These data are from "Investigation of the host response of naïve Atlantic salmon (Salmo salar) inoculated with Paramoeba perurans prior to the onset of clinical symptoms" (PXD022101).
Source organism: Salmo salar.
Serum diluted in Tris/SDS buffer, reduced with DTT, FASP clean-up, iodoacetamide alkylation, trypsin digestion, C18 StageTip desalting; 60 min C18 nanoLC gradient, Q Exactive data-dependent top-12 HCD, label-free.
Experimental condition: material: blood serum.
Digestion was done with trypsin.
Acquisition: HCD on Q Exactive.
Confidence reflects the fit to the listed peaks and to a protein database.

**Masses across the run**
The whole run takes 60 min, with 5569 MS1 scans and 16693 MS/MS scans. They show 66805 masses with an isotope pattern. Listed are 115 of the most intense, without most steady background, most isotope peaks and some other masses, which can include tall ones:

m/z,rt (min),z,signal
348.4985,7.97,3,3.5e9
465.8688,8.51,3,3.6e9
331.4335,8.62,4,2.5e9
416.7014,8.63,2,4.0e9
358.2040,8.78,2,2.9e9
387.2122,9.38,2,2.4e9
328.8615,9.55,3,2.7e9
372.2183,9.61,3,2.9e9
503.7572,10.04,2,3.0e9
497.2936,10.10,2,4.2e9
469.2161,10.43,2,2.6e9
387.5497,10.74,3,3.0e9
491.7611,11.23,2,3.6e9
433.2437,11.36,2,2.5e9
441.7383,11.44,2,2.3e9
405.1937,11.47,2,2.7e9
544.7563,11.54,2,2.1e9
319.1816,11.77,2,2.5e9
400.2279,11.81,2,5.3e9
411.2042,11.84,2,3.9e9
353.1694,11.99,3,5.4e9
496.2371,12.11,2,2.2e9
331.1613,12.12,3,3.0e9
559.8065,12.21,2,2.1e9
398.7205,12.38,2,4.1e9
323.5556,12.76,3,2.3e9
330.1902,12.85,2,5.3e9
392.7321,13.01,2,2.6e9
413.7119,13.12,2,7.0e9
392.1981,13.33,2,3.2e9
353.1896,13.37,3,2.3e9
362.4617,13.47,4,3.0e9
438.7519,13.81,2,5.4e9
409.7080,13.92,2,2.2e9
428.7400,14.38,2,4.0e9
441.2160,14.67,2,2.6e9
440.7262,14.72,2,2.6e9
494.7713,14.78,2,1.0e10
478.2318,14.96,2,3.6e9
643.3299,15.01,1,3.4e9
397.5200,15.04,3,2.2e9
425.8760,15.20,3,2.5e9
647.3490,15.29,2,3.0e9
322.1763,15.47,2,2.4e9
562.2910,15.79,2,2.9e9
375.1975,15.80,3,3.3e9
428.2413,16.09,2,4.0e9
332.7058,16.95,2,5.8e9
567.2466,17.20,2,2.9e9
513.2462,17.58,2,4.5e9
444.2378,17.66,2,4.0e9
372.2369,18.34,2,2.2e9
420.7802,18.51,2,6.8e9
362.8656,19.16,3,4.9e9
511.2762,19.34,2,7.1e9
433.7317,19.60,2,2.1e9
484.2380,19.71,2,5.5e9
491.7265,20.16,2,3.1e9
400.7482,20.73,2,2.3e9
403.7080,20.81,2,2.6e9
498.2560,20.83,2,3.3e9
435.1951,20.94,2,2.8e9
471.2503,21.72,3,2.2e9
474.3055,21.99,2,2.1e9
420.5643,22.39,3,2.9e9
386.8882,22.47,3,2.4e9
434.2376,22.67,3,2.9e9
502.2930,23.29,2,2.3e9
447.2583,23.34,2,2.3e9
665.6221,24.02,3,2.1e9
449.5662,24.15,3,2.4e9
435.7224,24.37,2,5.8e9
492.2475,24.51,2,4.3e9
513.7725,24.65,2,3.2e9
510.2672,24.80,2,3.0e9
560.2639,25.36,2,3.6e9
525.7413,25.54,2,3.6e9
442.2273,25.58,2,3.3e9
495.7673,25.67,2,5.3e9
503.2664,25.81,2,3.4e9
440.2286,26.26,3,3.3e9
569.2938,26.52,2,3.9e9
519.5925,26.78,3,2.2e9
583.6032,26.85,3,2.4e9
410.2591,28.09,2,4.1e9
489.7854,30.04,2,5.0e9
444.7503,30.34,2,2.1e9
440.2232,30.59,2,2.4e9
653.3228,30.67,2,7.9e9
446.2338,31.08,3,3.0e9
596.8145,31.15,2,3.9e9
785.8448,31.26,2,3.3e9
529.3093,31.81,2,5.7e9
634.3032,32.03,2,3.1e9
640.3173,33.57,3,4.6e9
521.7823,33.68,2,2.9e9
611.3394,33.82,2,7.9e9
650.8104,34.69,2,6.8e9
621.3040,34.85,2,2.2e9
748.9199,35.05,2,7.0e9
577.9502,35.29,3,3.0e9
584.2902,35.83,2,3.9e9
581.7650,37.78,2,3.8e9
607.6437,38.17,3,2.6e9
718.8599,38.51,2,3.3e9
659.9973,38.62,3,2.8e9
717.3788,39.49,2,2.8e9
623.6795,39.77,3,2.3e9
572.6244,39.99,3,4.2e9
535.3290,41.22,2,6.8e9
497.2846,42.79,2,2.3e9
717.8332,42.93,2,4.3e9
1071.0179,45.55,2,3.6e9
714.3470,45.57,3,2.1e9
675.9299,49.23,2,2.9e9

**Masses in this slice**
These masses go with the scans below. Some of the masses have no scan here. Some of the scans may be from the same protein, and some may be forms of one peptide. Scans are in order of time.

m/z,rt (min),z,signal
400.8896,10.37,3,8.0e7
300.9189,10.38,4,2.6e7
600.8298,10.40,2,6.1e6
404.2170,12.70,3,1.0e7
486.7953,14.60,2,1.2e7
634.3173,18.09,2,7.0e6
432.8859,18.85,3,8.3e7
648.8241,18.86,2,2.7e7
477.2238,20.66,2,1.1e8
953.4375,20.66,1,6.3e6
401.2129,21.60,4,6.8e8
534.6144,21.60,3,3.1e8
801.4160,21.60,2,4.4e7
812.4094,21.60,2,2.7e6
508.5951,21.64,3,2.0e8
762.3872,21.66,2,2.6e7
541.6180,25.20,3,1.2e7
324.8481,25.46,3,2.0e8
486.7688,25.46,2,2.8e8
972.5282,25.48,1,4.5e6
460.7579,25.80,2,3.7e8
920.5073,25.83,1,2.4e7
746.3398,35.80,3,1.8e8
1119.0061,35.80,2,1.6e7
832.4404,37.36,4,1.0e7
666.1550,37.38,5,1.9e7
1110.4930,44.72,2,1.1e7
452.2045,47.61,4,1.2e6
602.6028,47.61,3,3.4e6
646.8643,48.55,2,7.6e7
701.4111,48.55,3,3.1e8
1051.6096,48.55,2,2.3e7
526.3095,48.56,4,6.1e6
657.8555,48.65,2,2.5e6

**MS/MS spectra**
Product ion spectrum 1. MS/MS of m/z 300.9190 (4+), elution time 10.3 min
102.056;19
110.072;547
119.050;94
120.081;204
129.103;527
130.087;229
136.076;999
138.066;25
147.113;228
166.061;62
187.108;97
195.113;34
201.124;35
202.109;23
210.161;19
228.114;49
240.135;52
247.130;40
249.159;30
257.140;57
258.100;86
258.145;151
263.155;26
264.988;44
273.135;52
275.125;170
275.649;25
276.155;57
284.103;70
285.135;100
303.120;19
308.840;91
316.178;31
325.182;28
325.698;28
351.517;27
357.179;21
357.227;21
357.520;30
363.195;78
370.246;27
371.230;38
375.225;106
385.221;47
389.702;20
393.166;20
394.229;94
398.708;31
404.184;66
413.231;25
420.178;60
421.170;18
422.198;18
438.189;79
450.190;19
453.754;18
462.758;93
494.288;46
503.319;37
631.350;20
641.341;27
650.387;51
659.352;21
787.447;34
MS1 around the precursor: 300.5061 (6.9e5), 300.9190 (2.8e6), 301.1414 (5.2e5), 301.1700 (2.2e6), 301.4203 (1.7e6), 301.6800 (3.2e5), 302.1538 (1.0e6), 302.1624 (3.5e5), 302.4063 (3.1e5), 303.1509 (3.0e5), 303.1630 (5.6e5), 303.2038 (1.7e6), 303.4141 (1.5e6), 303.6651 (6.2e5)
Plausible peptides:
  IYHHFKVEK (secure, 99%)
Source protein: Alpha-2-macroglobulin (LOC106580921, A0A1S3NRT6)
Interpreted peaks:
147.113 → y1
276.155 → y2
375.225 → y3
503.319 → y4
650.387 → y5
325.698 → y5(2+)
787.447 → y6
394.229 → y6(2+)
263.155 → y6(3+)
462.758 → y7(2+)
308.840 → y7(3+)
363.195 → y8(3+)
129.103 → y1-H2O
130.087 → y1-NH3
258.145 → y2-H2O
385.221 → y6-H2O(2+)
453.754 → y7-H2O(2+)
249.159 → a2
247.130 → int(HH-CO)
257.140 → int(HF-CO)
275.125 → int(HH)
285.135 → int(HF)
413.231 → int(HFK)
438.189 → int(YHH)
102.056 → immonium E
110.072 → immonium H
120.081 → immonium F
136.076 → immonium Y

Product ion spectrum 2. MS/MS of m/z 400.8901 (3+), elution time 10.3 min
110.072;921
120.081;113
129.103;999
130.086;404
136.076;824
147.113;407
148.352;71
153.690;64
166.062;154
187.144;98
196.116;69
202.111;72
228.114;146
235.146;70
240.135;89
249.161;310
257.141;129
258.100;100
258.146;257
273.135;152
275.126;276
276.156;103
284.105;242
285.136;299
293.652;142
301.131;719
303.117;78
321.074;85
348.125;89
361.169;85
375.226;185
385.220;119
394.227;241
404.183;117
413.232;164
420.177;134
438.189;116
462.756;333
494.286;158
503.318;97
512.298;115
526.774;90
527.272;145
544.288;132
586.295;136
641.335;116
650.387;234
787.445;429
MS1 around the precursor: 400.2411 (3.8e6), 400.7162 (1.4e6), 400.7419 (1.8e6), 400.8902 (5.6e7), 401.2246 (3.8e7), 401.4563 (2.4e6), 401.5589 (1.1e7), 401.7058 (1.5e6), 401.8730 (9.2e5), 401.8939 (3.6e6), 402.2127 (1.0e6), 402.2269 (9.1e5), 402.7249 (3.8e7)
Same neutral mass as scan 1, at another charge and at about the same time. Shared peaks include scan 1's y1, y2, y3, y4, y5, y6, y6(2+) and y7(2+).
Plausible peptides:
  IYHHFKVEK (secure, 99%)
Source protein: Alpha-2-macroglobulin (LOC106580921, A0A1S3NRT6)
Interpreted peaks:
147.113 → y1
276.156 → y2
375.226 → y3
503.318 → y4
650.387 → y5
787.445 → y6
394.227 → y6(2+)
462.756 → y7(2+)
544.288 → y8(2+)
129.103 → y1-H2O
130.086 → y1-NH3
258.146 → y2-H2O
385.220 → y6-H2O(2+)
249.161 → a2
257.141 → int(HF-CO)
273.135 → int(YH-CO)
275.126 → int(HH)
285.136 → int(HF)
301.131 → int(YH)
413.232 → int(HFK)
438.189 → int(YHH)
512.298 → int(HFKV)
110.072 → immonium H
120.081 → immonium F
136.076 → immonium Y

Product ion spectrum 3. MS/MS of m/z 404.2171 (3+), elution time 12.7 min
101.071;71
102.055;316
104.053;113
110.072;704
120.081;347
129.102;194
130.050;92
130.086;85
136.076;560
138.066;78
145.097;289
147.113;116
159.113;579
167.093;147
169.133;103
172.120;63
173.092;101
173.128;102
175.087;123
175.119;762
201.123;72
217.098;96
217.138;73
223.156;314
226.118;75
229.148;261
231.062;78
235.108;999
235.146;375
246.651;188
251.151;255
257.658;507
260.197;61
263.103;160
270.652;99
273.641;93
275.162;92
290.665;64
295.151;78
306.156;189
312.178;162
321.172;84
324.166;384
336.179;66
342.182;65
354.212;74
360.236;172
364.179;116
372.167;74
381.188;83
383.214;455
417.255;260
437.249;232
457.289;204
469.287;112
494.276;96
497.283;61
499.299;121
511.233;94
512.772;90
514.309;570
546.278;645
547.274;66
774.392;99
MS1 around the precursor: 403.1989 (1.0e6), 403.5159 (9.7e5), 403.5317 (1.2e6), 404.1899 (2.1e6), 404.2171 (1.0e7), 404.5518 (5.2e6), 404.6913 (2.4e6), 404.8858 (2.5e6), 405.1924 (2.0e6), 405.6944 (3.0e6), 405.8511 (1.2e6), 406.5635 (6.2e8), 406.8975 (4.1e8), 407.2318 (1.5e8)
Plausible peptides:
  SVHIMEPGK(+57.02)R (favoured, 75%)
Source protein: Alpha-2-macroglobulin (LOC106580921, A0A1S3NRT6), if the peptide is right
Interpreted peaks:
175.119 → y1
360.236 → y2
417.255 → y3
514.309 → y4
257.658 → y4(2+)
774.392 → y6
512.772 → y8(2+)
342.182 → y8(3+)
324.166 → b3
437.249 → b4
497.283 → y4-NH3
306.156 → b3-H2O
159.113 → a2
511.233 → int(HIME)
102.055 → immonium E
104.053 → immonium M
110.072 → immonium H

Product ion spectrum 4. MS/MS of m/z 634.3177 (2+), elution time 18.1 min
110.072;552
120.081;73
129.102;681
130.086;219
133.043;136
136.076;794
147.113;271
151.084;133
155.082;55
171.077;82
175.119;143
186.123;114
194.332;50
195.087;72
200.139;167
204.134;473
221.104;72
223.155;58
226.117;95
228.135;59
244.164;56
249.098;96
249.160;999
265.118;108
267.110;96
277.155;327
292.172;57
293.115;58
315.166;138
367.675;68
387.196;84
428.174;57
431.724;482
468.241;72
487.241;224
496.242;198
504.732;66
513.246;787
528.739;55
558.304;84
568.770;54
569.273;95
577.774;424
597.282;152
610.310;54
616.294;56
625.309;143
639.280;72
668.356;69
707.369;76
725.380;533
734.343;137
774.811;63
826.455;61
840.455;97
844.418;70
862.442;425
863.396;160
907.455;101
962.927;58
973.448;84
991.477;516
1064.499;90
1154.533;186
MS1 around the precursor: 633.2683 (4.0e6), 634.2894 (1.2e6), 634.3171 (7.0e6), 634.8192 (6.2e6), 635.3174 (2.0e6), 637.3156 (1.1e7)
Plausible peptides:
  IYEHGSIIEGK with a sodium ion in place of a proton (+21.982 Da) (unlocalised) (probable, 90%)
Source protein: Alpha-2-macroglobulin (LOC106580921, A0A1S3NRT6)
Interpreted peaks:
147.113 → y1
204.134 → y2
468.241 → y4
668.356 → y6
725.380 → y7
862.442 → y8
431.724 → y8(2+)
991.477 → y9
496.242 → y9(2+)
1154.533 → y10
577.774 → y10(2+)
277.155 → b2
1064.499 → b9
129.102 → y1-H2O
130.086 → y1-NH3
186.123 → y2-H2O
707.369 → y7-H2O
844.418 → y8-H2O
487.241 → y9-H2O(2+)
568.770 → y10-H2O(2+)
569.273 → y10-NH3(2+)
249.160 → a2
625.309 → parent-H2O(2+)
195.087 → int(HG)
249.098 → int(EH-H2O)
265.118 → int(YE-CO)
267.110 → int(EH)
293.115 → int(YE)
110.072 → immonium H
136.076 → immonium Y

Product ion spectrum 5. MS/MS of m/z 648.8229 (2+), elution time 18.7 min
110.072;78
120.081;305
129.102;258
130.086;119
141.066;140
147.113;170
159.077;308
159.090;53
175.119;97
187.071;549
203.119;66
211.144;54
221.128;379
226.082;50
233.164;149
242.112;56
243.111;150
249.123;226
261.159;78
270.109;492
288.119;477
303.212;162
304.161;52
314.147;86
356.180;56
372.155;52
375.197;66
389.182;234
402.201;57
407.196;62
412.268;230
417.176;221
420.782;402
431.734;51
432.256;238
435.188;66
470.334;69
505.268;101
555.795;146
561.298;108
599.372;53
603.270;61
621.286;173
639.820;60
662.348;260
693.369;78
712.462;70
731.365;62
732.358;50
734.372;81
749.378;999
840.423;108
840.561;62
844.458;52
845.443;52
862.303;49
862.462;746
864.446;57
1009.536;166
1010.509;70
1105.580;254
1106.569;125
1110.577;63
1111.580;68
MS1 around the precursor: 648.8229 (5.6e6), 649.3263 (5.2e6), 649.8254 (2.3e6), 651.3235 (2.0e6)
Plausible peptides:
  GETFLSTEERK (secure, 99%)
Source protein: Alpha-2-macroglobulin (LOC106580921, A0A1S3NRT6)
Interpreted peaks:
147.113 → y1
303.212 → y2
432.256 → y3
561.298 → y4
662.348 → y5
749.378 → y6
375.197 → y6(2+)
862.462 → y7
431.734 → y7(2+)
1009.536 → y8
505.268 → y8(2+)
1110.577 → y9
555.795 → y9(2+)
187.071 → b2
288.119 → b3
435.188 → b4
129.102 → y1-H2O
130.086 → y1-NH3
731.365 → y6-H2O
732.358 → y6-NH3
844.458 → y7-H2O
845.443 → y7-NH3
270.109 → b3-H2O
417.176 → b4-H2O
159.077 → a2
639.820 → parent-H2O(2+)
221.128 → int(TF-CO)
233.164 → int(FL-CO)
249.123 → int(TF)
261.159 → int(FL)
120.081 → immonium F
1111.580 → y9+i

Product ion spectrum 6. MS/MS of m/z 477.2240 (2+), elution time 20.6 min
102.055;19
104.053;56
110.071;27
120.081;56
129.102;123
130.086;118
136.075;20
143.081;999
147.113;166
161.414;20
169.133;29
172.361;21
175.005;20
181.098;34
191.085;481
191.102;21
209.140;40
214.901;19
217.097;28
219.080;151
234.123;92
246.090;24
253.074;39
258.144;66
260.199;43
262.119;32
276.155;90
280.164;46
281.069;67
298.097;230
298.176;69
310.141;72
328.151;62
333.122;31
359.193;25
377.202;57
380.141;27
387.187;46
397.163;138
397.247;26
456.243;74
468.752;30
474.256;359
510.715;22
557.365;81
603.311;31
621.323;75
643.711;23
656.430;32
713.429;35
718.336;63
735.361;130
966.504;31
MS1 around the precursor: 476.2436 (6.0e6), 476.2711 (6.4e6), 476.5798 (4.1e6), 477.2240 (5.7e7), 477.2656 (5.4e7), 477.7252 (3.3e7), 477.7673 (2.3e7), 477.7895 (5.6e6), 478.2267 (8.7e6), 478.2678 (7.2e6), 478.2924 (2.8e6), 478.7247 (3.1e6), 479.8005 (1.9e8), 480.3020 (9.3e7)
Plausible peptides:
  SMNFPTEK (secure, 99%)
Source protein: Alpha-2-macroglobulin (LOC106580921, A0A1S3NRT6)
Interpreted peaks:
147.113 → y1
276.155 → y2
377.202 → y3
474.256 → y4
621.323 → y5
735.361 → y6
219.080 → b2
333.122 → b3
129.102 → y1-H2O
130.086 → y1-NH3
258.144 → y2-H2O
359.193 → y3-H2O
456.243 → y4-H2O
603.311 → y5-H2O
718.336 → y6-NH3
191.085 → a2
234.123 → int(NF-CO)
246.090 → int(MN)
262.119 → int(NF)
310.141 → int(PTE-H2O)
328.151 → int(PTE)
102.055 → immonium E
104.053 → immonium M
120.081 → immonium F

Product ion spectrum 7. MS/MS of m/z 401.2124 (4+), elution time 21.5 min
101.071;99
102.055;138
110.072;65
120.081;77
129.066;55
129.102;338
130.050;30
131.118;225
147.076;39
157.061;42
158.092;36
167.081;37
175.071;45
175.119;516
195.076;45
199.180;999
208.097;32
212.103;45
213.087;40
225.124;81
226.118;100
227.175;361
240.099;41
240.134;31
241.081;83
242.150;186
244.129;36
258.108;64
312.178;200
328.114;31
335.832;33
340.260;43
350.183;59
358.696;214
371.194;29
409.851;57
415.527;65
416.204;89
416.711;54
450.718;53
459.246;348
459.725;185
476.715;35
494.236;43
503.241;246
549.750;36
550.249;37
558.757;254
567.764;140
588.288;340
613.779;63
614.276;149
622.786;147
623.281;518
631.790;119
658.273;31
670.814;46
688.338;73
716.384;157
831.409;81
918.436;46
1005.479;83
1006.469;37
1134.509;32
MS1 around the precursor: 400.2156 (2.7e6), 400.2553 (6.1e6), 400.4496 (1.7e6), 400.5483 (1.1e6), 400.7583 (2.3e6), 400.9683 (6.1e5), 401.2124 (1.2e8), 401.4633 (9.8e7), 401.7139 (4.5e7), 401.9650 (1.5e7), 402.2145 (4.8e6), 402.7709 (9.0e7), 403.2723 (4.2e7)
Plausible peptides:
  ILLQESSDKEFHR (secure, 99%)
Source protein: Alpha-2-macroglobulin (LOC106580921, A0A1S3NRT6)
Interpreted peaks:
175.119 → y1
312.178 → y2
459.246 → y3
588.288 → y4
716.384 → y5
358.696 → y5(2+)
831.409 → y6
416.204 → y6(2+)
918.436 → y7
459.725 → y7(2+)
1005.479 → y8
503.241 → y8(2+)
335.832 → y8(3+)
1134.509 → y9
567.764 → y9(2+)
631.790 → y10(2+)
688.338 → y11(2+)
227.175 → b2
340.260 → b3
158.092 → y1-NH3
350.183 → y5-NH3(2+)
450.718 → y7-H2O(2+)
494.236 → y8-H2O(2+)
558.757 → y9-H2O(2+)
622.786 → y10-H2O(2+)
623.281 → y10-NH3(2+)
199.180 → a2
147.076 → int(SS-CO)
157.061 → int(SS-H2O)
175.071 → int(SS)
240.099 → int(QE-H2O)
242.150 → int(LQ)
244.129 → int(DK)
258.108 → int(QE)
371.194 → int(LQE)
101.071 → immonium Q
102.055 → immonium E
110.072 → immonium H
120.081 → immonium F

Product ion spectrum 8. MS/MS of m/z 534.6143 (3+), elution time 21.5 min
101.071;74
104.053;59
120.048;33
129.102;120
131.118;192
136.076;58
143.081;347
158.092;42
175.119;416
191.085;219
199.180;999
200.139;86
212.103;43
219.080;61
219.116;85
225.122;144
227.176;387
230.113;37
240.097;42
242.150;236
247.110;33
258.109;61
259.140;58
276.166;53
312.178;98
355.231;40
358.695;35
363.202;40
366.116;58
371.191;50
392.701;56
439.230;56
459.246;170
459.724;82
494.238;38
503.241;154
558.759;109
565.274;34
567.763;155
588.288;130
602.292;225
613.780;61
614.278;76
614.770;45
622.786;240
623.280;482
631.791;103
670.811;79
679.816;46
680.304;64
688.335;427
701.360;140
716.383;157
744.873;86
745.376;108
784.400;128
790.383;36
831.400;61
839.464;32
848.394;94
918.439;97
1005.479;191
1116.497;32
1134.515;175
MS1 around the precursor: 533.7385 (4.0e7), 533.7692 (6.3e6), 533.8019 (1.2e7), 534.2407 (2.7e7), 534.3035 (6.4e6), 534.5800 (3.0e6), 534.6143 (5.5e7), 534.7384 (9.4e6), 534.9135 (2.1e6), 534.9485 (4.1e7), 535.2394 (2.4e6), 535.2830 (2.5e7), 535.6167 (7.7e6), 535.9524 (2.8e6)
Same neutral mass as scan 7, at another charge and at about the same time. The peaks in common include scan 7's y7, y7(2+), y8, y8(2+), y9, y9(2+), y10(2+) and y11(2+).
Plausible peptides:
  ILLQESSDKEFHR (secure, 99%)
Source protein: Alpha-2-macroglobulin (LOC106580921, A0A1S3NRT6)
Interpreted peaks:
175.119 → y1
312.178 → y2
459.246 → y3
588.288 → y4
716.383 → y5
358.695 → y5(2+)
918.439 → y7
459.724 → y7(2+)
1005.479 → y8
503.241 → y8(2+)
1134.515 → y9
567.763 → y9(2+)
631.791 → y10(2+)
688.335 → y11(2+)
744.873 → y12(2+)
227.176 → b2
158.092 → y1-NH3
494.238 → y8-H2O(2+)
1116.497 → y9-H2O
558.759 → y9-H2O(2+)
622.786 → y10-H2O(2+)
623.280 → y10-NH3(2+)
679.816 → y11-NH3(2+)
199.180 → a2
230.113 → int(QE-CO)
240.097 → int(QE-H2O)
242.150 → int(LQ)
258.109 → int(QE)
355.231 → int(LLQ)
371.191 → int(LQE)
101.071 → immonium Q
745.376 → y12(2+)+i
Probably co-isolated: SMM(+15.99)VYYTR (2+), giving b2 219.080, y2 276.166, b3 366.116, y3 439.230, y4 602.292, y5 701.360, y6 848.394

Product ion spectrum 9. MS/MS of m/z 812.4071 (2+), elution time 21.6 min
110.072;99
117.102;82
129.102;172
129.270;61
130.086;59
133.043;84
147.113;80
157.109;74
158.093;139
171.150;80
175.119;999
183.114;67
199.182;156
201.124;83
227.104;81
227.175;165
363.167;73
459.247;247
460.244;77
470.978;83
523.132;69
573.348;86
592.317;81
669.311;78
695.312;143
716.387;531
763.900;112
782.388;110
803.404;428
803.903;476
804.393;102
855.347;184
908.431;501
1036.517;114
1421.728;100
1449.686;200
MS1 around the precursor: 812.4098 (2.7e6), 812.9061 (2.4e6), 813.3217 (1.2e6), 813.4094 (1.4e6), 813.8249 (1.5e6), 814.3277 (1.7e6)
Plausible peptides: none found

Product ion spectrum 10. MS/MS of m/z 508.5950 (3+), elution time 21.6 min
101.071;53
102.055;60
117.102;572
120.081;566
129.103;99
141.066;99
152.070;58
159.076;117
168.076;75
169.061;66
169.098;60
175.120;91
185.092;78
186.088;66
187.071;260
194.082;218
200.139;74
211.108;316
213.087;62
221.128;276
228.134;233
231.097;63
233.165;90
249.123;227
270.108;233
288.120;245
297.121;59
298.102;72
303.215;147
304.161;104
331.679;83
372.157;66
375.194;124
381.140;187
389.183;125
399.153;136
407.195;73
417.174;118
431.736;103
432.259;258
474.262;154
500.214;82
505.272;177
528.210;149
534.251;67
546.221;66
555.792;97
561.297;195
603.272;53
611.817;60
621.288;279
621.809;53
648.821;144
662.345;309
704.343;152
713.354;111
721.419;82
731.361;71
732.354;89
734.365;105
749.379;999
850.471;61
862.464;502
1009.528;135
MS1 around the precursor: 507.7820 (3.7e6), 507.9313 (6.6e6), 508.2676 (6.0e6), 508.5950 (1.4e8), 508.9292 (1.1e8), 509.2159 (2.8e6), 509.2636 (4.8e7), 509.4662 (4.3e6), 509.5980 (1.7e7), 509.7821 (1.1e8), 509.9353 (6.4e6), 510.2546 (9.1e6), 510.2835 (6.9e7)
Compared with scan 5, this peptide measures about 227.13 Da heavier. Shared peaks include scan 5's y5, y6, y6(2+), y7, y7(2+), y8, y8(2+) and y9(2+).
Plausible peptides:
  VQGETFLSTEERK (secure, 99%)
Source protein: Alpha-2-macroglobulin (LOC106580921, A0A1S3NRT6)
Interpreted peaks:
303.215 → y2
432.259 → y3
561.297 → y4
662.345 → y5
331.679 → y5(2+)
749.379 → y6
375.194 → y6(2+)
862.464 → y7
431.736 → y7(2+)
1009.528 → y8
505.272 → y8(2+)
555.792 → y9(2+)
648.821 → y11(2+)
228.134 → b2
129.103 → y1-H2O
731.361 → y6-H2O
732.354 → y6-NH3
704.343 → y12-NH3(2+)
211.108 → b2-NH3
200.139 → a2
159.076 → int(GE-CO)
169.061 → int(GE-H2O)
186.088 → int(QG)
187.071 → int(GE)
213.087 → int(ET-H2O)
221.128 → int(TF-CO)
231.097 → int(ET)
249.123 → int(TF)
270.108 → int(GET-H2O)
288.120 → int(GET)
101.071 → immonium Q
102.055 → immonium E
120.081 → immonium F

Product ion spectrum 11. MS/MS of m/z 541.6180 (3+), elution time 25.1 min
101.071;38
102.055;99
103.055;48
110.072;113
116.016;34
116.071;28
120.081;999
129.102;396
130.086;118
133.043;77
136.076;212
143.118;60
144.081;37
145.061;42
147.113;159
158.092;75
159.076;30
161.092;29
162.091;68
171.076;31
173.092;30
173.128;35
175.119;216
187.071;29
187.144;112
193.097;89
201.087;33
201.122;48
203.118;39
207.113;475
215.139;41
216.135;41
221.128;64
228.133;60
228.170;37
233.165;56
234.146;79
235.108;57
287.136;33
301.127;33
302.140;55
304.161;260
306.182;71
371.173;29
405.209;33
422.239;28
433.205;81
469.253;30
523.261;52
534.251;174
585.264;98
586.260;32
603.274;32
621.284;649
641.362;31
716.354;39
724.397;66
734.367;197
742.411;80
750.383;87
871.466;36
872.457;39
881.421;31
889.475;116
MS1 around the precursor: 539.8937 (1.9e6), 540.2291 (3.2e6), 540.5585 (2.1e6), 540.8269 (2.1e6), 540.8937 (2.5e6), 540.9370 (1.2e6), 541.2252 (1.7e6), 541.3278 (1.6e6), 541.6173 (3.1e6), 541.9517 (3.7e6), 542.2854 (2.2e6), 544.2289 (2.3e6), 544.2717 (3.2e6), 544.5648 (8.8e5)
Plausible peptides:
  VKVQGETFLSTEER (secure, 98%)
Source protein: Alpha-2-macroglobulin (LOC106580921, A0A1S3NRT6)
Interpreted peaks:
175.119 → y1
304.161 → y2
433.205 → y3
534.251 → y4
621.284 → y5
734.367 → y6
228.170 → b2
641.362 → b6
742.411 → b7
889.475 → b8
158.092 → y1-NH3
287.136 → y2-NH3
603.274 → y5-H2O
302.140 → y5-H2O(2+)
716.354 → y6-H2O
724.397 → b7-H2O
871.466 → b8-H2O
872.457 → b8-NH3
159.076 → int(GE-CO)
173.128 → int(LS-CO)
187.071 → int(GE)
201.122 → int(LS)
228.133 → int(VQ)
101.071 → immonium Q
102.055 → immonium E
120.081 → immonium F

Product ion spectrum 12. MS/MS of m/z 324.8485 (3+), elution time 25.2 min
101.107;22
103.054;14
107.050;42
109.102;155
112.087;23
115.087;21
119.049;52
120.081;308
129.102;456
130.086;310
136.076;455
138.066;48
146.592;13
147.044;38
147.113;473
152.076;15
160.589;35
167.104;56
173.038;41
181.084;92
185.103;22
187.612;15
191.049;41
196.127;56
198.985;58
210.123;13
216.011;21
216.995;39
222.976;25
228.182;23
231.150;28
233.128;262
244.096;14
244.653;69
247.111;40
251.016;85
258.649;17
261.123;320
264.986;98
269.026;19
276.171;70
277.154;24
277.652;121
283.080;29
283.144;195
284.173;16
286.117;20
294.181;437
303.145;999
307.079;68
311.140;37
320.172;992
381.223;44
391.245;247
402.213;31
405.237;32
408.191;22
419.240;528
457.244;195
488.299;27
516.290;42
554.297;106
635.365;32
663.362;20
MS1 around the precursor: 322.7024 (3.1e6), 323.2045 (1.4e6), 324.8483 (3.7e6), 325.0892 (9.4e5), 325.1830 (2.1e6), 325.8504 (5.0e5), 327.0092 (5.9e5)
Plausible peptides:
  YRVPYFK (secure, 99%)
Source protein: Alpha-2-macroglobulin (LOC106580921, A0A1S3NRT6)
Interpreted peaks:
147.113 → y1
294.181 → y2
457.244 → y3
554.297 → y4
277.652 → y4(2+)
405.237 → y6(2+)
320.172 → b2
160.589 → b2(2+)
419.240 → b3
210.123 → b3(2+)
516.290 → b4
258.649 → b4(2+)
129.102 → y1-H2O
130.086 → y1-NH3
276.171 → y2-H2O
277.154 → y2-NH3
303.145 → b2-NH3
152.076 → b2-NH3(2+)
402.213 → b3-NH3
391.245 → a3
488.299 → a4
233.128 → int(PY-CO)
261.123 → int(PY)
283.144 → int(YF-CO)
311.140 → int(YF)
408.191 → int(PYF)
101.107 → immonium K
112.087 → immonium R-NH3
120.081 → immonium F
136.076 → immonium Y

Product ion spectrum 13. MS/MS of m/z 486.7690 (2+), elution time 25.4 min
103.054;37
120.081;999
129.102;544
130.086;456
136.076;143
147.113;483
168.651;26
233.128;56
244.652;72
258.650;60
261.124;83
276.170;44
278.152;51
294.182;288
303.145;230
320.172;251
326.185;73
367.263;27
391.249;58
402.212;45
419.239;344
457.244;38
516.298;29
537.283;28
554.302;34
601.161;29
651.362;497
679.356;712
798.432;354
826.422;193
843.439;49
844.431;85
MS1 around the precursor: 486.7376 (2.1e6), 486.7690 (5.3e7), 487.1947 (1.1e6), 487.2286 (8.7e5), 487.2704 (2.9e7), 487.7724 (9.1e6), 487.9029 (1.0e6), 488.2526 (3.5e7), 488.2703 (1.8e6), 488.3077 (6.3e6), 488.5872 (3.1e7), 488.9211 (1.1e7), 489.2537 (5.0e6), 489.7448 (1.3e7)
The same neutral mass as scan 12, at another charge and at about the same time. Recurring here: that scan's b2, b3, b4, b4(2+), y1, y2, y3 and y4.
Plausible peptides:
  YRVPYFK (secure, 99%)
Source protein: Alpha-2-macroglobulin (LOC106580921, A0A1S3NRT6)
Interpreted peaks:
147.113 → y1
294.182 → y2
457.244 → y3
554.302 → y4
320.172 → b2
419.239 → b3
516.298 → b4
258.650 → b4(2+)
679.356 → b5
826.422 → b6
129.102 → y1-H2O
130.086 → y1-NH3
276.170 → y2-H2O
303.145 → b2-NH3
402.212 → b3-NH3
391.249 → a3
651.362 → a5
798.432 → a6
233.128 → int(PY-CO)
261.124 → int(PY)
120.081 → immonium F
136.076 → immonium Y

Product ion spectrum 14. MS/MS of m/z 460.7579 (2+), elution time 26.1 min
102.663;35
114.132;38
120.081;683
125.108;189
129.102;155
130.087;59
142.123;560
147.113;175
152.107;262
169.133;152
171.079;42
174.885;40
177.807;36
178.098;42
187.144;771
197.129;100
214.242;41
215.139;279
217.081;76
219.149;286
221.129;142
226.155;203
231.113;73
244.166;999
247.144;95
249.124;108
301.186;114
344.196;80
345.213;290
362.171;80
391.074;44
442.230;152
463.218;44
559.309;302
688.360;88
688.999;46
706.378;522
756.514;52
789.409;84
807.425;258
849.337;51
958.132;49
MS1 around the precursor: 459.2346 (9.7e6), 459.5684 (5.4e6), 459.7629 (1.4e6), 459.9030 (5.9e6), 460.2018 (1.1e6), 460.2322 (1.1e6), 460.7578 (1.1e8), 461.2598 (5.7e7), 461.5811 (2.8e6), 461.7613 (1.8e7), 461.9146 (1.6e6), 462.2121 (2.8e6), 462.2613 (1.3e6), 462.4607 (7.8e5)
Plausible peptides:
  LTFVDTPK (secure, 99%)
Source protein: Alpha-2-macroglobulin (LOC106580921, A0A1S3NRT6)
Interpreted peaks:
147.113 → y1
244.166 → y2
345.213 → y3
559.309 → y5
706.378 → y6
807.425 → y7
215.139 → b2
129.102 → y1-H2O
130.087 → y1-NH3
226.155 → y2-H2O
442.230 → y4-H2O
688.360 → y6-H2O
789.409 → y7-H2O
197.129 → b2-H2O
344.196 → b3-H2O
187.144 → a2
217.081 → int(DT)
219.149 → int(FV-CO)
221.129 → int(TF-CO)
231.113 → int(TF-H2O)
247.144 → int(FV)
249.124 → int(TF)
362.171 → int(FVD)
463.218 → int(TFVD)
120.081 → immonium F

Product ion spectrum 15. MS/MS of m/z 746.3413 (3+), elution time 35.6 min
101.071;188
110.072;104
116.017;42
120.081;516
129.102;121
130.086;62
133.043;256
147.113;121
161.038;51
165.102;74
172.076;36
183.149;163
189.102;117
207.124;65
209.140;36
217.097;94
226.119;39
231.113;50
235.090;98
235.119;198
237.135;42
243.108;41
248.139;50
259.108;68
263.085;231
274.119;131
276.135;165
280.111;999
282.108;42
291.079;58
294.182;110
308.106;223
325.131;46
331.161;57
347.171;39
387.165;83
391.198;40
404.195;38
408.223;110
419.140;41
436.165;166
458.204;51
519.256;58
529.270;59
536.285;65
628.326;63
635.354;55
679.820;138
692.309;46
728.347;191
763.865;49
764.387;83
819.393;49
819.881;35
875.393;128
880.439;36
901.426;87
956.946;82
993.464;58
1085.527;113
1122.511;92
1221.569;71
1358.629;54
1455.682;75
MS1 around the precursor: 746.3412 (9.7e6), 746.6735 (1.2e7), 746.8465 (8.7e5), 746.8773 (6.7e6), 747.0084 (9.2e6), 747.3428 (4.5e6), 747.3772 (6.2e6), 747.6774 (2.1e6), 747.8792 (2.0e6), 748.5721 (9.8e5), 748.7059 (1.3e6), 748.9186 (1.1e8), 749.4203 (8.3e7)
Plausible peptides:
  C(+57.02)FQFQAPHVENDEVQNFK (secure, 99%)
Source protein: Alpha-2-macroglobulin (LOC106580921, A0A1S3NRT6)
Interpreted peaks:
147.113 → y1
294.182 → y2
408.223 → y3
536.285 → y4
635.354 → y5
764.387 → y6
993.464 → y8
1122.511 → y9
1221.569 → y10
1358.629 → y11
679.820 → y11(2+)
1455.682 → y12
728.347 → y12(2+)
763.865 → y13(2+)
901.426 → y15(2+)
308.106 → b2
436.165 → b3
129.102 → y1-H2O
130.086 → y1-NH3
391.198 → y3-NH3
519.256 → y4-NH3
956.946 → y16-NH3(2+)
419.140 → b3-NH3
133.043 → a1
280.111 → a2
207.124 → int(PH-CO)
209.140 → int(HV-CO)
235.119 → int(PH)
237.135 → int(HV)
243.108 → int(QN)
248.139 → int(FQ-CO)
276.135 → int(FQ)
347.171 → int(FQA)
404.195 → int(QFQ)
101.071 → immonium Q
110.072 → immonium H
120.081 → immonium F

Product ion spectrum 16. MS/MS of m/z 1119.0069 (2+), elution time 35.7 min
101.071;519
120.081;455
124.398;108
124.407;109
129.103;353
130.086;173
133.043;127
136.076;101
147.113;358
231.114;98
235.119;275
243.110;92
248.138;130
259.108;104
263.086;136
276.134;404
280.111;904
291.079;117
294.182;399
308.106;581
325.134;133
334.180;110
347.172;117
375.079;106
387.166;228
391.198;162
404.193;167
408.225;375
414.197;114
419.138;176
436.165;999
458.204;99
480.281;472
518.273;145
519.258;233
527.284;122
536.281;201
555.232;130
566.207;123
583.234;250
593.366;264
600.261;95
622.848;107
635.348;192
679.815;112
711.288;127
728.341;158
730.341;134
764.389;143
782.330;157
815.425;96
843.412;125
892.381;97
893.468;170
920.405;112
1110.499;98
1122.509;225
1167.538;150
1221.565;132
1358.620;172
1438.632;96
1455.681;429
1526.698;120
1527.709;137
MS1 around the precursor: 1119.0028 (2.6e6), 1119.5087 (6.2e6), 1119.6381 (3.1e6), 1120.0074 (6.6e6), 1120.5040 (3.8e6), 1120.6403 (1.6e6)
Same neutral mass as scan 15, at another charge and at about the same time. Recurring here: scan 15's y4, y5, y6, y9, y10, y11(2+), y12 and y12(2+).
Plausible peptides:
  C(+57.02)FQFQAPHVENDEVQNFK (secure, 99%)
Source protein: Alpha-2-macroglobulin (LOC106580921, A0A1S3NRT6)
Interpreted peaks:
147.113 → y1
294.182 → y2
408.225 → y3
536.281 → y4
635.348 → y5
764.389 → y6
1122.509 → y9
1221.565 → y10
679.815 → y11(2+)
1455.681 → y12
728.341 → y12(2+)
1526.698 → y13
308.106 → b2
436.165 → b3
583.234 → b4
711.288 → b5
782.330 → b6
1358.620 → b11
129.103 → y1-H2O
130.086 → y1-NH3
391.198 → y3-NH3
518.273 → y4-H2O
519.258 → y4-NH3
1438.632 → y12-NH3
419.138 → b3-NH3
566.207 → b4-NH3
133.043 → a1
280.111 → a2
1110.499 → parent-NH3(2+)
235.119 → int(PH)
243.110 → int(QN)
248.138 → int(FQ-CO)
276.134 → int(FQ)
347.172 → int(FQA)
404.193 → int(QFQ)
101.071 → immonium Q
120.081 → immonium F
1527.709 → y13+i

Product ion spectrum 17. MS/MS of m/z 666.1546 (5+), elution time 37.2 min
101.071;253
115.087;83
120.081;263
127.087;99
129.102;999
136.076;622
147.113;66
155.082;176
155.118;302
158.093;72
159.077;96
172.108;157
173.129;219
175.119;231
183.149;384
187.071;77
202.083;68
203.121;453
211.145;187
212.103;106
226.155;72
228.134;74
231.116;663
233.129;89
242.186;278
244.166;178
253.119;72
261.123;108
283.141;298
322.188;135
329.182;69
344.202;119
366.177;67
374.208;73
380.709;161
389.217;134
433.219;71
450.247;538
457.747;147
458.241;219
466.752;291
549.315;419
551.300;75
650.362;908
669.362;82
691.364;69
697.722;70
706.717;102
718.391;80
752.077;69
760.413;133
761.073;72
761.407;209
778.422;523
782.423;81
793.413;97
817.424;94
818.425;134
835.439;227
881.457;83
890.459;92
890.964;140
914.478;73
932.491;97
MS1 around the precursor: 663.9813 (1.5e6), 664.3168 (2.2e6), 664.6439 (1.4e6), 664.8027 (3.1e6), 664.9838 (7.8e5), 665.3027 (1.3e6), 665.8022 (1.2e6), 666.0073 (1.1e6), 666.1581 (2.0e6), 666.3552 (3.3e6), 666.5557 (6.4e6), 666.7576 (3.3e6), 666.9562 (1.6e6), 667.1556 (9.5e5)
Plausible peptides:
  VMIKPYKPMTFVQTDKPIYNPGQTVQFR (secure, 99%)
Source protein: Alpha-2-macroglobulin (LOC106580921, A0A1S3NRT6)
Interpreted peaks:
175.119 → y1
322.188 → y2
450.247 → y3
549.315 → y4
650.362 → y5
778.422 → y6
835.439 → y7
932.491 → y8
466.752 → y8(2+)
231.116 → b2
344.202 → b3
718.391 → b12(2+)
782.423 → b13(2+)
890.459 → b15(2+)
706.717 → b18(3+)
761.073 → b19(3+)
158.093 → y1-NH3
433.219 → y3-NH3
760.413 → y6-H2O
761.407 → y6-NH3
380.709 → y6-H2O(2+)
817.424 → y7-H2O
818.425 → y7-NH3
914.478 → y8-H2O
457.747 → y8-H2O(2+)
458.241 → y8-NH3(2+)
228.134 → b4-NH3(2+)
881.457 → b15-H2O(2+)
203.121 → a2
127.087 → int(PG-CO)
155.082 → int(PG)
183.149 → int(PI-CO)
211.145 → int(PI)
212.103 → int(NP)
226.155 → int(KP)
233.129 → int(PY-CO)
242.186 → int(IK)
261.123 → int(PY)
283.141 → int(PGQ)
329.182 → int(VQT)
374.208 → int(PIY)
389.217 → int(KPY)
101.071 → immonium Q
120.081 → immonium F
136.076 → immonium Y
890.964 → b15(2+)+i

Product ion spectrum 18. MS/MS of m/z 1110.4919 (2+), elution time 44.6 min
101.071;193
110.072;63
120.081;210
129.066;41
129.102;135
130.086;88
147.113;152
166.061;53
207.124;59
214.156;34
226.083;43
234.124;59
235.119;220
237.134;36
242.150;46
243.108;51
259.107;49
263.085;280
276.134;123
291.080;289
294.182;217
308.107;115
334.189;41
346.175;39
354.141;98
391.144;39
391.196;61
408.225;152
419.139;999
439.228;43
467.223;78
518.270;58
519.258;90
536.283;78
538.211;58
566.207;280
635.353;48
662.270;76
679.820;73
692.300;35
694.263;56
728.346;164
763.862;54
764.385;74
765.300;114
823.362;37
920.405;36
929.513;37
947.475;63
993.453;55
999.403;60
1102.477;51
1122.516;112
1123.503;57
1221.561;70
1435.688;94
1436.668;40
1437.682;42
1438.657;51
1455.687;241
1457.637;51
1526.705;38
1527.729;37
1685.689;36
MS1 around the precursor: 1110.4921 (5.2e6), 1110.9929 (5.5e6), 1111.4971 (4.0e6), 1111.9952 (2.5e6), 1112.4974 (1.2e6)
Compared with scan 16, this peptide measures about 17.03 Da lighter. Recurring here: that scan's y5, y6, y9, y10, y11(2+), y12, y12(2+) and y13. Moved by the same mass: that scan's b2 to 291.080, b3 to 419.139, b4 to 566.207, b5 to 694.263, b6 to 765.300.
Plausible peptides:
  C(+39.99)FQFQAPHVENDEVQNFK (favoured, 75%)
Source protein: Alpha-2-macroglobulin (LOC106580921, A0A1S3NRT6), if the peptide is right
Interpreted peaks:
147.113 → y1
294.182 → y2
408.225 → y3
536.283 → y4
635.353 → y5
764.385 → y6
993.453 → y8
1122.516 → y9
1221.561 → y10
679.820 → y11(2+)
1455.687 → y12
728.346 → y12(2+)
1526.705 → y13
763.862 → y13(2+)
291.080 → b2
419.139 → b3
566.207 → b4
694.263 → b5
765.300 → b6
999.403 → b8
129.102 → y1-H2O
130.086 → y1-NH3
391.196 → y3-NH3
518.270 → y4-H2O
519.258 → y4-NH3
1437.682 → y12-H2O
1438.657 → y12-NH3
263.085 → a2
391.144 → a3
538.211 → a4
207.124 → int(PH-CO)
235.119 → int(PH)
237.134 → int(HV)
243.108 → int(QN)
276.134 → int(FQ)
334.189 → int(PHV)
692.300 → int(PHVEND)
101.071 → immonium Q
110.072 → immonium H
120.081 → immonium F

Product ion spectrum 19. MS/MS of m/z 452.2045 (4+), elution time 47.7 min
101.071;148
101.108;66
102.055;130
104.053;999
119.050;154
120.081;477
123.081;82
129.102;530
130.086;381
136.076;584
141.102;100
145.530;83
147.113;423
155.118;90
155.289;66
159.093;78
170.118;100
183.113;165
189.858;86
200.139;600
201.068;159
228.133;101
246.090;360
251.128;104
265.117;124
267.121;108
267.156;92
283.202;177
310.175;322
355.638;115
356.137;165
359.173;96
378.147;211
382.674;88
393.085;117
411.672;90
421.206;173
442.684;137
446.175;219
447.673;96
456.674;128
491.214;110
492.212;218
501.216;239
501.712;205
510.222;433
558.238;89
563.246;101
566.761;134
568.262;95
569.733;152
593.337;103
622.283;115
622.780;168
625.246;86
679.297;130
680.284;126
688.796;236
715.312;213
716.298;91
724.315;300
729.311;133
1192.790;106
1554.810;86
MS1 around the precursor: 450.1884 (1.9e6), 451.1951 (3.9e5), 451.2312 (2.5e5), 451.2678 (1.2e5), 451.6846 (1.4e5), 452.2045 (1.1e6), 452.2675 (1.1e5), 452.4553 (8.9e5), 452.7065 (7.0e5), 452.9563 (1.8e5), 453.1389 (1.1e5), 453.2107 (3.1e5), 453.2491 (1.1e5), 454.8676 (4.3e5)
Plausible peptides:
  MNLADEISVVQEEYK and a calcium ion in place of two protons (+37.947 Da), position not fixed by the fragments (probable, 90%)
Source protein: Alpha-2-macroglobulin (LOC106580921, A0A1S3NRT6)
Interpreted peaks:
147.113 → y1
310.175 → y2
510.222 → y8(2+)
566.761 → y9(2+)
688.796 → y11(2+)
724.315 → y12(2+)
246.090 → b2
359.173 → b3
129.102 → y1-H2O
130.086 → y1-NH3
421.206 → y3-H2O
501.216 → y8-H2O(2+)
501.712 → y8-NH3(2+)
622.283 → y10-H2O(2+)
680.284 → y11-NH3(2+)
715.312 → y12-H2O(2+)
200.139 → int(NL-CO)
228.133 → int(NL)
101.071 → immonium Q
101.108 → immonium K
102.055 → immonium E
104.053 → immonium M
136.076 → immonium Y
622.780 → y10-H2O(2+)+i

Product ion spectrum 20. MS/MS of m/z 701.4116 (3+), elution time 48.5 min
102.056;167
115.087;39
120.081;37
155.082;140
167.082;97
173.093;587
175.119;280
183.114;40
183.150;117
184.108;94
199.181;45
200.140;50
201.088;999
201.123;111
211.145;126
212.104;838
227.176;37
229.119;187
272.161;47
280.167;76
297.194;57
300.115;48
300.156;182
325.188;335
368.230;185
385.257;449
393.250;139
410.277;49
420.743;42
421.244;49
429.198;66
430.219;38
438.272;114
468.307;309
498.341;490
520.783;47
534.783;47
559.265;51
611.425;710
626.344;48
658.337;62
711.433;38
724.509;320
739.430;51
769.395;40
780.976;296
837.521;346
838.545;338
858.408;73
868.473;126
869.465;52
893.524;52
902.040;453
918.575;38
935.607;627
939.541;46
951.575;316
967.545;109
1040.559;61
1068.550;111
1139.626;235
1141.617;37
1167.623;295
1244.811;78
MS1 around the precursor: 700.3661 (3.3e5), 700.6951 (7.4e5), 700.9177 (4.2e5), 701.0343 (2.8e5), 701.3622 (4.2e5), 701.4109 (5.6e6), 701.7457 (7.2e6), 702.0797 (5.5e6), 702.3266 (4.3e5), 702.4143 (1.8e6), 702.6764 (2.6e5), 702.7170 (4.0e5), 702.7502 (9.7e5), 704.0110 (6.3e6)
Plausible peptides:
  AEVELC(+57.02)RPLVPNIIIPIR (secure, 99%)
Source protein: Alpha-2-macroglobulin (LOC106580921, A0A1S3NRT6)
Interpreted peaks:
175.119 → y1
385.257 → y3
498.341 → y4
611.425 → y5
724.509 → y6
935.607 → y8
468.307 → y8(2+)
1244.811 → y11
780.976 → y13(2+)
837.521 → y14(2+)
902.040 → y15(2+)
951.575 → y16(2+)
201.088 → b2
300.156 → b3
429.198 → b4
1068.550 → b9
534.783 → b9(2+)
1167.623 → b10
368.230 → y3-NH3
918.575 → y8-NH3
893.524 → y15-NH3(2+)
173.093 → a2
272.161 → a3
1040.559 → a9
1139.626 → a10
183.150 → int(PL-CO)
184.108 → int(PN-CO)
199.181 → int(II-CO)
201.123 → int(EV-CO)
211.145 → int(PL)
212.104 → int(PN)
227.176 → int(II)
229.119 → int(EV)
325.188 → int(PNI)
438.272 → int(PNII)
559.265 → int(ELC(+57.02)R)
102.056 → immonium E

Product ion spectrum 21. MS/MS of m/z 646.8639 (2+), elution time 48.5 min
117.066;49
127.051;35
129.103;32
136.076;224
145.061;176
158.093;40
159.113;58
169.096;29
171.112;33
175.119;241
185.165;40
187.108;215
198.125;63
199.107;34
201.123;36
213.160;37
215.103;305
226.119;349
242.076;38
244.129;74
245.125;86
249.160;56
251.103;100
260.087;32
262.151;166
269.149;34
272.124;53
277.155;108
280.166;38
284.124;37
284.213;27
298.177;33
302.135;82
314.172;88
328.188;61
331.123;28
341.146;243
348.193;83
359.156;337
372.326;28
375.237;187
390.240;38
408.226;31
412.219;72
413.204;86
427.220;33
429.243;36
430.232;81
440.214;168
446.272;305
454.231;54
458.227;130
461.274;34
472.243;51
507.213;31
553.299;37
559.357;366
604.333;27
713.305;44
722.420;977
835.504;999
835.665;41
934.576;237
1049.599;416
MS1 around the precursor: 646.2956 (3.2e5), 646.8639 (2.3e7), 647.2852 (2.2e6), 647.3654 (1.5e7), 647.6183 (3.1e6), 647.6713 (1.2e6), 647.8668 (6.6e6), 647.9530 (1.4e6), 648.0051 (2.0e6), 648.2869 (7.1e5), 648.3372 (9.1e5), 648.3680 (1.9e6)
Plausible peptides:
  GSVDVLYLALSR (uncertain, 50%)
  GSVDVIYLALSR (uncertain, 50%)
The sequence fits with Ile and with Leu.
Source protein: Alpha-2-macroglobulin (LOC106580921, A0A1S3NRT6)
Interpreted peaks (first sequence):
175.119 → y1
262.151 → y2
375.237 → y3
446.272 → y4
559.357 → y5
722.420 → y6
835.504 → y7
934.576 → y8
1049.599 → y9
145.061 → b2
244.129 → b3
359.156 → b4
458.227 → b5
158.093 → y1-NH3
245.125 → y2-NH3
429.243 → y4-NH3
127.051 → b2-H2O
226.119 → b3-H2O
341.146 → b4-H2O
440.214 → b5-H2O
553.299 → b6-H2O
117.066 → a2
430.232 → a5
159.113 → int(SV-CO)
169.096 → int(SV-H2O)
185.165 → int(VL-CO)
187.108 → int(SV)
201.123 → int(LS)
213.160 → int(VL)
215.103 → int(VD)
249.160 → int(LY-CO)
277.155 → int(LY)
284.124 → int(SVD-H2O)
302.135 → int(SVD)
314.172 → int(VDV)
328.188 → int(DVL)
348.193 → int(YLA)
390.240 → int(LYL)
461.274 → int(LYLA)
136.076 → immonium Y

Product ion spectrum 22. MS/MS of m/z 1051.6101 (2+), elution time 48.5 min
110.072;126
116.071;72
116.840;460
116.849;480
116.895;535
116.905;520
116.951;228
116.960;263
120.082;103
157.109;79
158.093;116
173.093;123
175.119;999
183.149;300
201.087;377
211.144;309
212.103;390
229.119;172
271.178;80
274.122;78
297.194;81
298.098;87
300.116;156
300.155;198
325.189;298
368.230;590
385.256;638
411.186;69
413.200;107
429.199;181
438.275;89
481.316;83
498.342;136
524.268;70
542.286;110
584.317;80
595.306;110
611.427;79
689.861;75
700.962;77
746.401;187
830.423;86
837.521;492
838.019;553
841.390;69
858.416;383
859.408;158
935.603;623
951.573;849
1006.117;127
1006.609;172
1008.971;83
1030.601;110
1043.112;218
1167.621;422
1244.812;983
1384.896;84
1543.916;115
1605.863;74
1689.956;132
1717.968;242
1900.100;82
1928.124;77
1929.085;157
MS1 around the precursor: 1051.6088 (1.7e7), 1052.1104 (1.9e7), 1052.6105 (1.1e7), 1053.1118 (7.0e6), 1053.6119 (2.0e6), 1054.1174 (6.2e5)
The same neutral mass as scan 20, at another charge and at about the same time. Shared peaks include that scan's y1, y3, y4, y5, y8, y11, y14(2+) and y16(2+).
Plausible peptides:
  AEVELC(+57.02)RPLVPNIIIPIR (secure, 99%)
Source protein: Alpha-2-macroglobulin (LOC106580921, A0A1S3NRT6)
Interpreted peaks:
175.119 → y1
385.256 → y3
498.342 → y4
611.427 → y5
935.603 → y8
1244.812 → y11
700.962 → y12(2+)
837.521 → y14(2+)
951.573 → y16(2+)
201.087 → b2
300.155 → b3
429.199 → b4
542.286 → b5
858.416 → b7
1167.621 → b10
584.317 → b10(2+)
689.861 → b12(2+)
746.401 → b13(2+)
1717.968 → b15
1928.124 → b17
157.109 → y1-H2O
158.093 → y1-NH3
271.178 → y2-NH3
368.230 → y3-NH3
481.316 → y4-NH3
1543.916 → y13-NH3
411.186 → b4-H2O
524.268 → b5-H2O
841.390 → b7-NH3
173.093 → a2
830.423 → a7
1900.100 → a17
1043.112 → parent-NH3(2+)
183.149 → int(PL-CO)
211.144 → int(PL)
212.103 → int(PN)
229.119 → int(EV)
274.122 → int(LC(+57.02))
325.189 → int(PNI)
438.275 → int(PNII)
838.019 → y14(2+)+i

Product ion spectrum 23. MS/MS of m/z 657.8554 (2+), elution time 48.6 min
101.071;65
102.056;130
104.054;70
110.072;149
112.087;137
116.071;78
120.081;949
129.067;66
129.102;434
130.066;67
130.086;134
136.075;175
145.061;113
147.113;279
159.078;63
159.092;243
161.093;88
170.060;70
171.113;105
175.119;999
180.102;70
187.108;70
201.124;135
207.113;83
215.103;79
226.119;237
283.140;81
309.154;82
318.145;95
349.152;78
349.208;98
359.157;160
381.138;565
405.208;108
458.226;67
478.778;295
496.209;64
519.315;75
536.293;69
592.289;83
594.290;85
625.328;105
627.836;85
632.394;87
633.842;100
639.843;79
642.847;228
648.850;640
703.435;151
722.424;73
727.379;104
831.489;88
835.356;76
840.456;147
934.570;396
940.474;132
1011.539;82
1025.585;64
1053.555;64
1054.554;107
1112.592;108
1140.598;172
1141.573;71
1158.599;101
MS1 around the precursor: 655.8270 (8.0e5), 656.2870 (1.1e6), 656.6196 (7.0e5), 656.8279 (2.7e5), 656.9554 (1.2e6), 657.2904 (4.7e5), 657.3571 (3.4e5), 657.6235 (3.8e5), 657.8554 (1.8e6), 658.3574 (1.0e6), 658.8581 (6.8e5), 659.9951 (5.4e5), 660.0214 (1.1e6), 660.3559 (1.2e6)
Plausible peptides:
  GSVDVLYLALSR plus a sodium ion in place of a proton (+21.982 Da), site not determined (uncertain, 45%)
  GSVDVIYLALSR, carrying a sodium ion in place of a proton (+21.982 Da) at an undetermined site (uncertain, 45%)
The sequence fits with Ile and with Leu.
Source protein: Alpha-2-macroglobulin (LOC106580921, A0A1S3NRT6)
Interpreted peaks (first sequence):
175.119 → y1
722.424 → y6
934.570 → y8
536.293 → y9(2+)
145.061 → b2
381.138 → b4
940.474 → b9
1053.555 → b10
1140.598 → b11
1054.554 → y9-NH3
226.119 → b3-H2O
1112.592 → a11
648.850 → parent-H2O(2+)
112.087 → immonium R-NH3
136.075 → immonium Y

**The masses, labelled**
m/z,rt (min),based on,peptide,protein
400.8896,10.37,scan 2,IYHHFKVEK,Alpha-2-macroglobulin (A0A1S3NRT6)
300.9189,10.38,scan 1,IYHHFKVEK,Alpha-2-macroglobulin (A0A1S3NRT6)
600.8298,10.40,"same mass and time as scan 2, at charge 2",IYHHFKVEK,Alpha-2-macroglobulin (A0A1S3NRT6)
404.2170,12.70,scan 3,SVHIMEPGK(+57.02)R (uncertain),"Alpha-2-macroglobulin (A0A1S3NRT6), if the peptide is right"
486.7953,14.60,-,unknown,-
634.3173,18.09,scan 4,IYEHGSIIEGK + a sodium ion in place of a proton (+21.982 Da) (site open),Alpha-2-macroglobulin (A0A1S3NRT6)
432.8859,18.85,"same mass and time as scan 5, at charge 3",GETFLSTEERK,Alpha-2-macroglobulin (A0A1S3NRT6)
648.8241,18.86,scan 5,GETFLSTEERK,Alpha-2-macroglobulin (A0A1S3NRT6)
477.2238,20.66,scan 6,SMNFPTEK,Alpha-2-macroglobulin (A0A1S3NRT6)
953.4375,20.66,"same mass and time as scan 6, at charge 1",SMNFPTEK,Alpha-2-macroglobulin (A0A1S3NRT6)
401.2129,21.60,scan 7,ILLQESSDKEFHR,Alpha-2-macroglobulin (A0A1S3NRT6)
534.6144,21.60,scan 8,ILLQESSDKEFHR,Alpha-2-macroglobulin (A0A1S3NRT6)
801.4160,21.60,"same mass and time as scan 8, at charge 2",ILLQESSDKEFHR,Alpha-2-macroglobulin (A0A1S3NRT6)
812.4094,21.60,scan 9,unknown,-
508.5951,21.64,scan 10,VQGETFLSTEERK,Alpha-2-macroglobulin (A0A1S3NRT6)
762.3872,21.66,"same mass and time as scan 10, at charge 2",VQGETFLSTEERK,Alpha-2-macroglobulin (A0A1S3NRT6)
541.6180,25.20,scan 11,VKVQGETFLSTEER,Alpha-2-macroglobulin (A0A1S3NRT6)
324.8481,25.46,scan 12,YRVPYFK,Alpha-2-macroglobulin (A0A1S3NRT6)
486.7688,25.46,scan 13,YRVPYFK,Alpha-2-macroglobulin (A0A1S3NRT6)
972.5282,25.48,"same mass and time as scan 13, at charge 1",YRVPYFK,Alpha-2-macroglobulin (A0A1S3NRT6)
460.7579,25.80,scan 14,LTFVDTPK,Alpha-2-macroglobulin (A0A1S3NRT6)
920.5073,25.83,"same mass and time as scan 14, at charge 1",LTFVDTPK,Alpha-2-macroglobulin (A0A1S3NRT6)
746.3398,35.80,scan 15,C(+57.02)FQFQAPHVENDEVQNFK,Alpha-2-macroglobulin (A0A1S3NRT6)
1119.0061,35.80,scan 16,C(+57.02)FQFQAPHVENDEVQNFK,Alpha-2-macroglobulin (A0A1S3NRT6)
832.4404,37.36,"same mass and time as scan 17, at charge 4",VMIKPYKPMTFVQTDKPIYNPGQTVQFR,Alpha-2-macroglobulin (A0A1S3NRT6)
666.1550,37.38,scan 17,VMIKPYKPMTFVQTDKPIYNPGQTVQFR,Alpha-2-macroglobulin (A0A1S3NRT6)
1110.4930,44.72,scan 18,C(+39.99)FQFQAPHVENDEVQNFK (uncertain),"Alpha-2-macroglobulin (A0A1S3NRT6), if the peptide is right"
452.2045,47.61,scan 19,MNLADEISVVQEEYK with a calcium ion in place of two protons (+37.947 Da) (unlocalised),Alpha-2-macroglobulin (A0A1S3NRT6)
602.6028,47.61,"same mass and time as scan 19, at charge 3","MNLADEISVVQEEYK plus a calcium ion in place of two protons (+37.947 Da), site not determined",Alpha-2-macroglobulin (A0A1S3NRT6)
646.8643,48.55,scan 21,GSVDVLYLALSR (I or L uncertain),Alpha-2-macroglobulin (A0A1S3NRT6)
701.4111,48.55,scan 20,AEVELC(+57.02)RPLVPNIIIPIR,Alpha-2-macroglobulin (A0A1S3NRT6)
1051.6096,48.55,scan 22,AEVELC(+57.02)RPLVPNIIIPIR,Alpha-2-macroglobulin (A0A1S3NRT6)
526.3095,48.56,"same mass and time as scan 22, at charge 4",AEVELC(+57.02)RPLVPNIIIPIR,Alpha-2-macroglobulin (A0A1S3NRT6)
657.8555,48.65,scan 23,GSVDVLYLALSR + a sodium ion in place of a proton (+21.982 Da) (site open) (I or L uncertain),Alpha-2-macroglobulin (A0A1S3NRT6)

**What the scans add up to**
- Scans 1, 2, 4, 5, 6, 7, 8, 10, 11, 12, 13, 14, 15, 16, 17, 19, 20, 21, 22 and 23: 14 peptides of Alpha-2-macroglobulin (LOC106580921, A0A1S3NRT6). These scans cover residues 72-145, 212-220, 230-244, 261-278, 359-377, 446-452, 505-516 and 571-578 of its 1461 residues. Scans 3 and 18 may belong here too.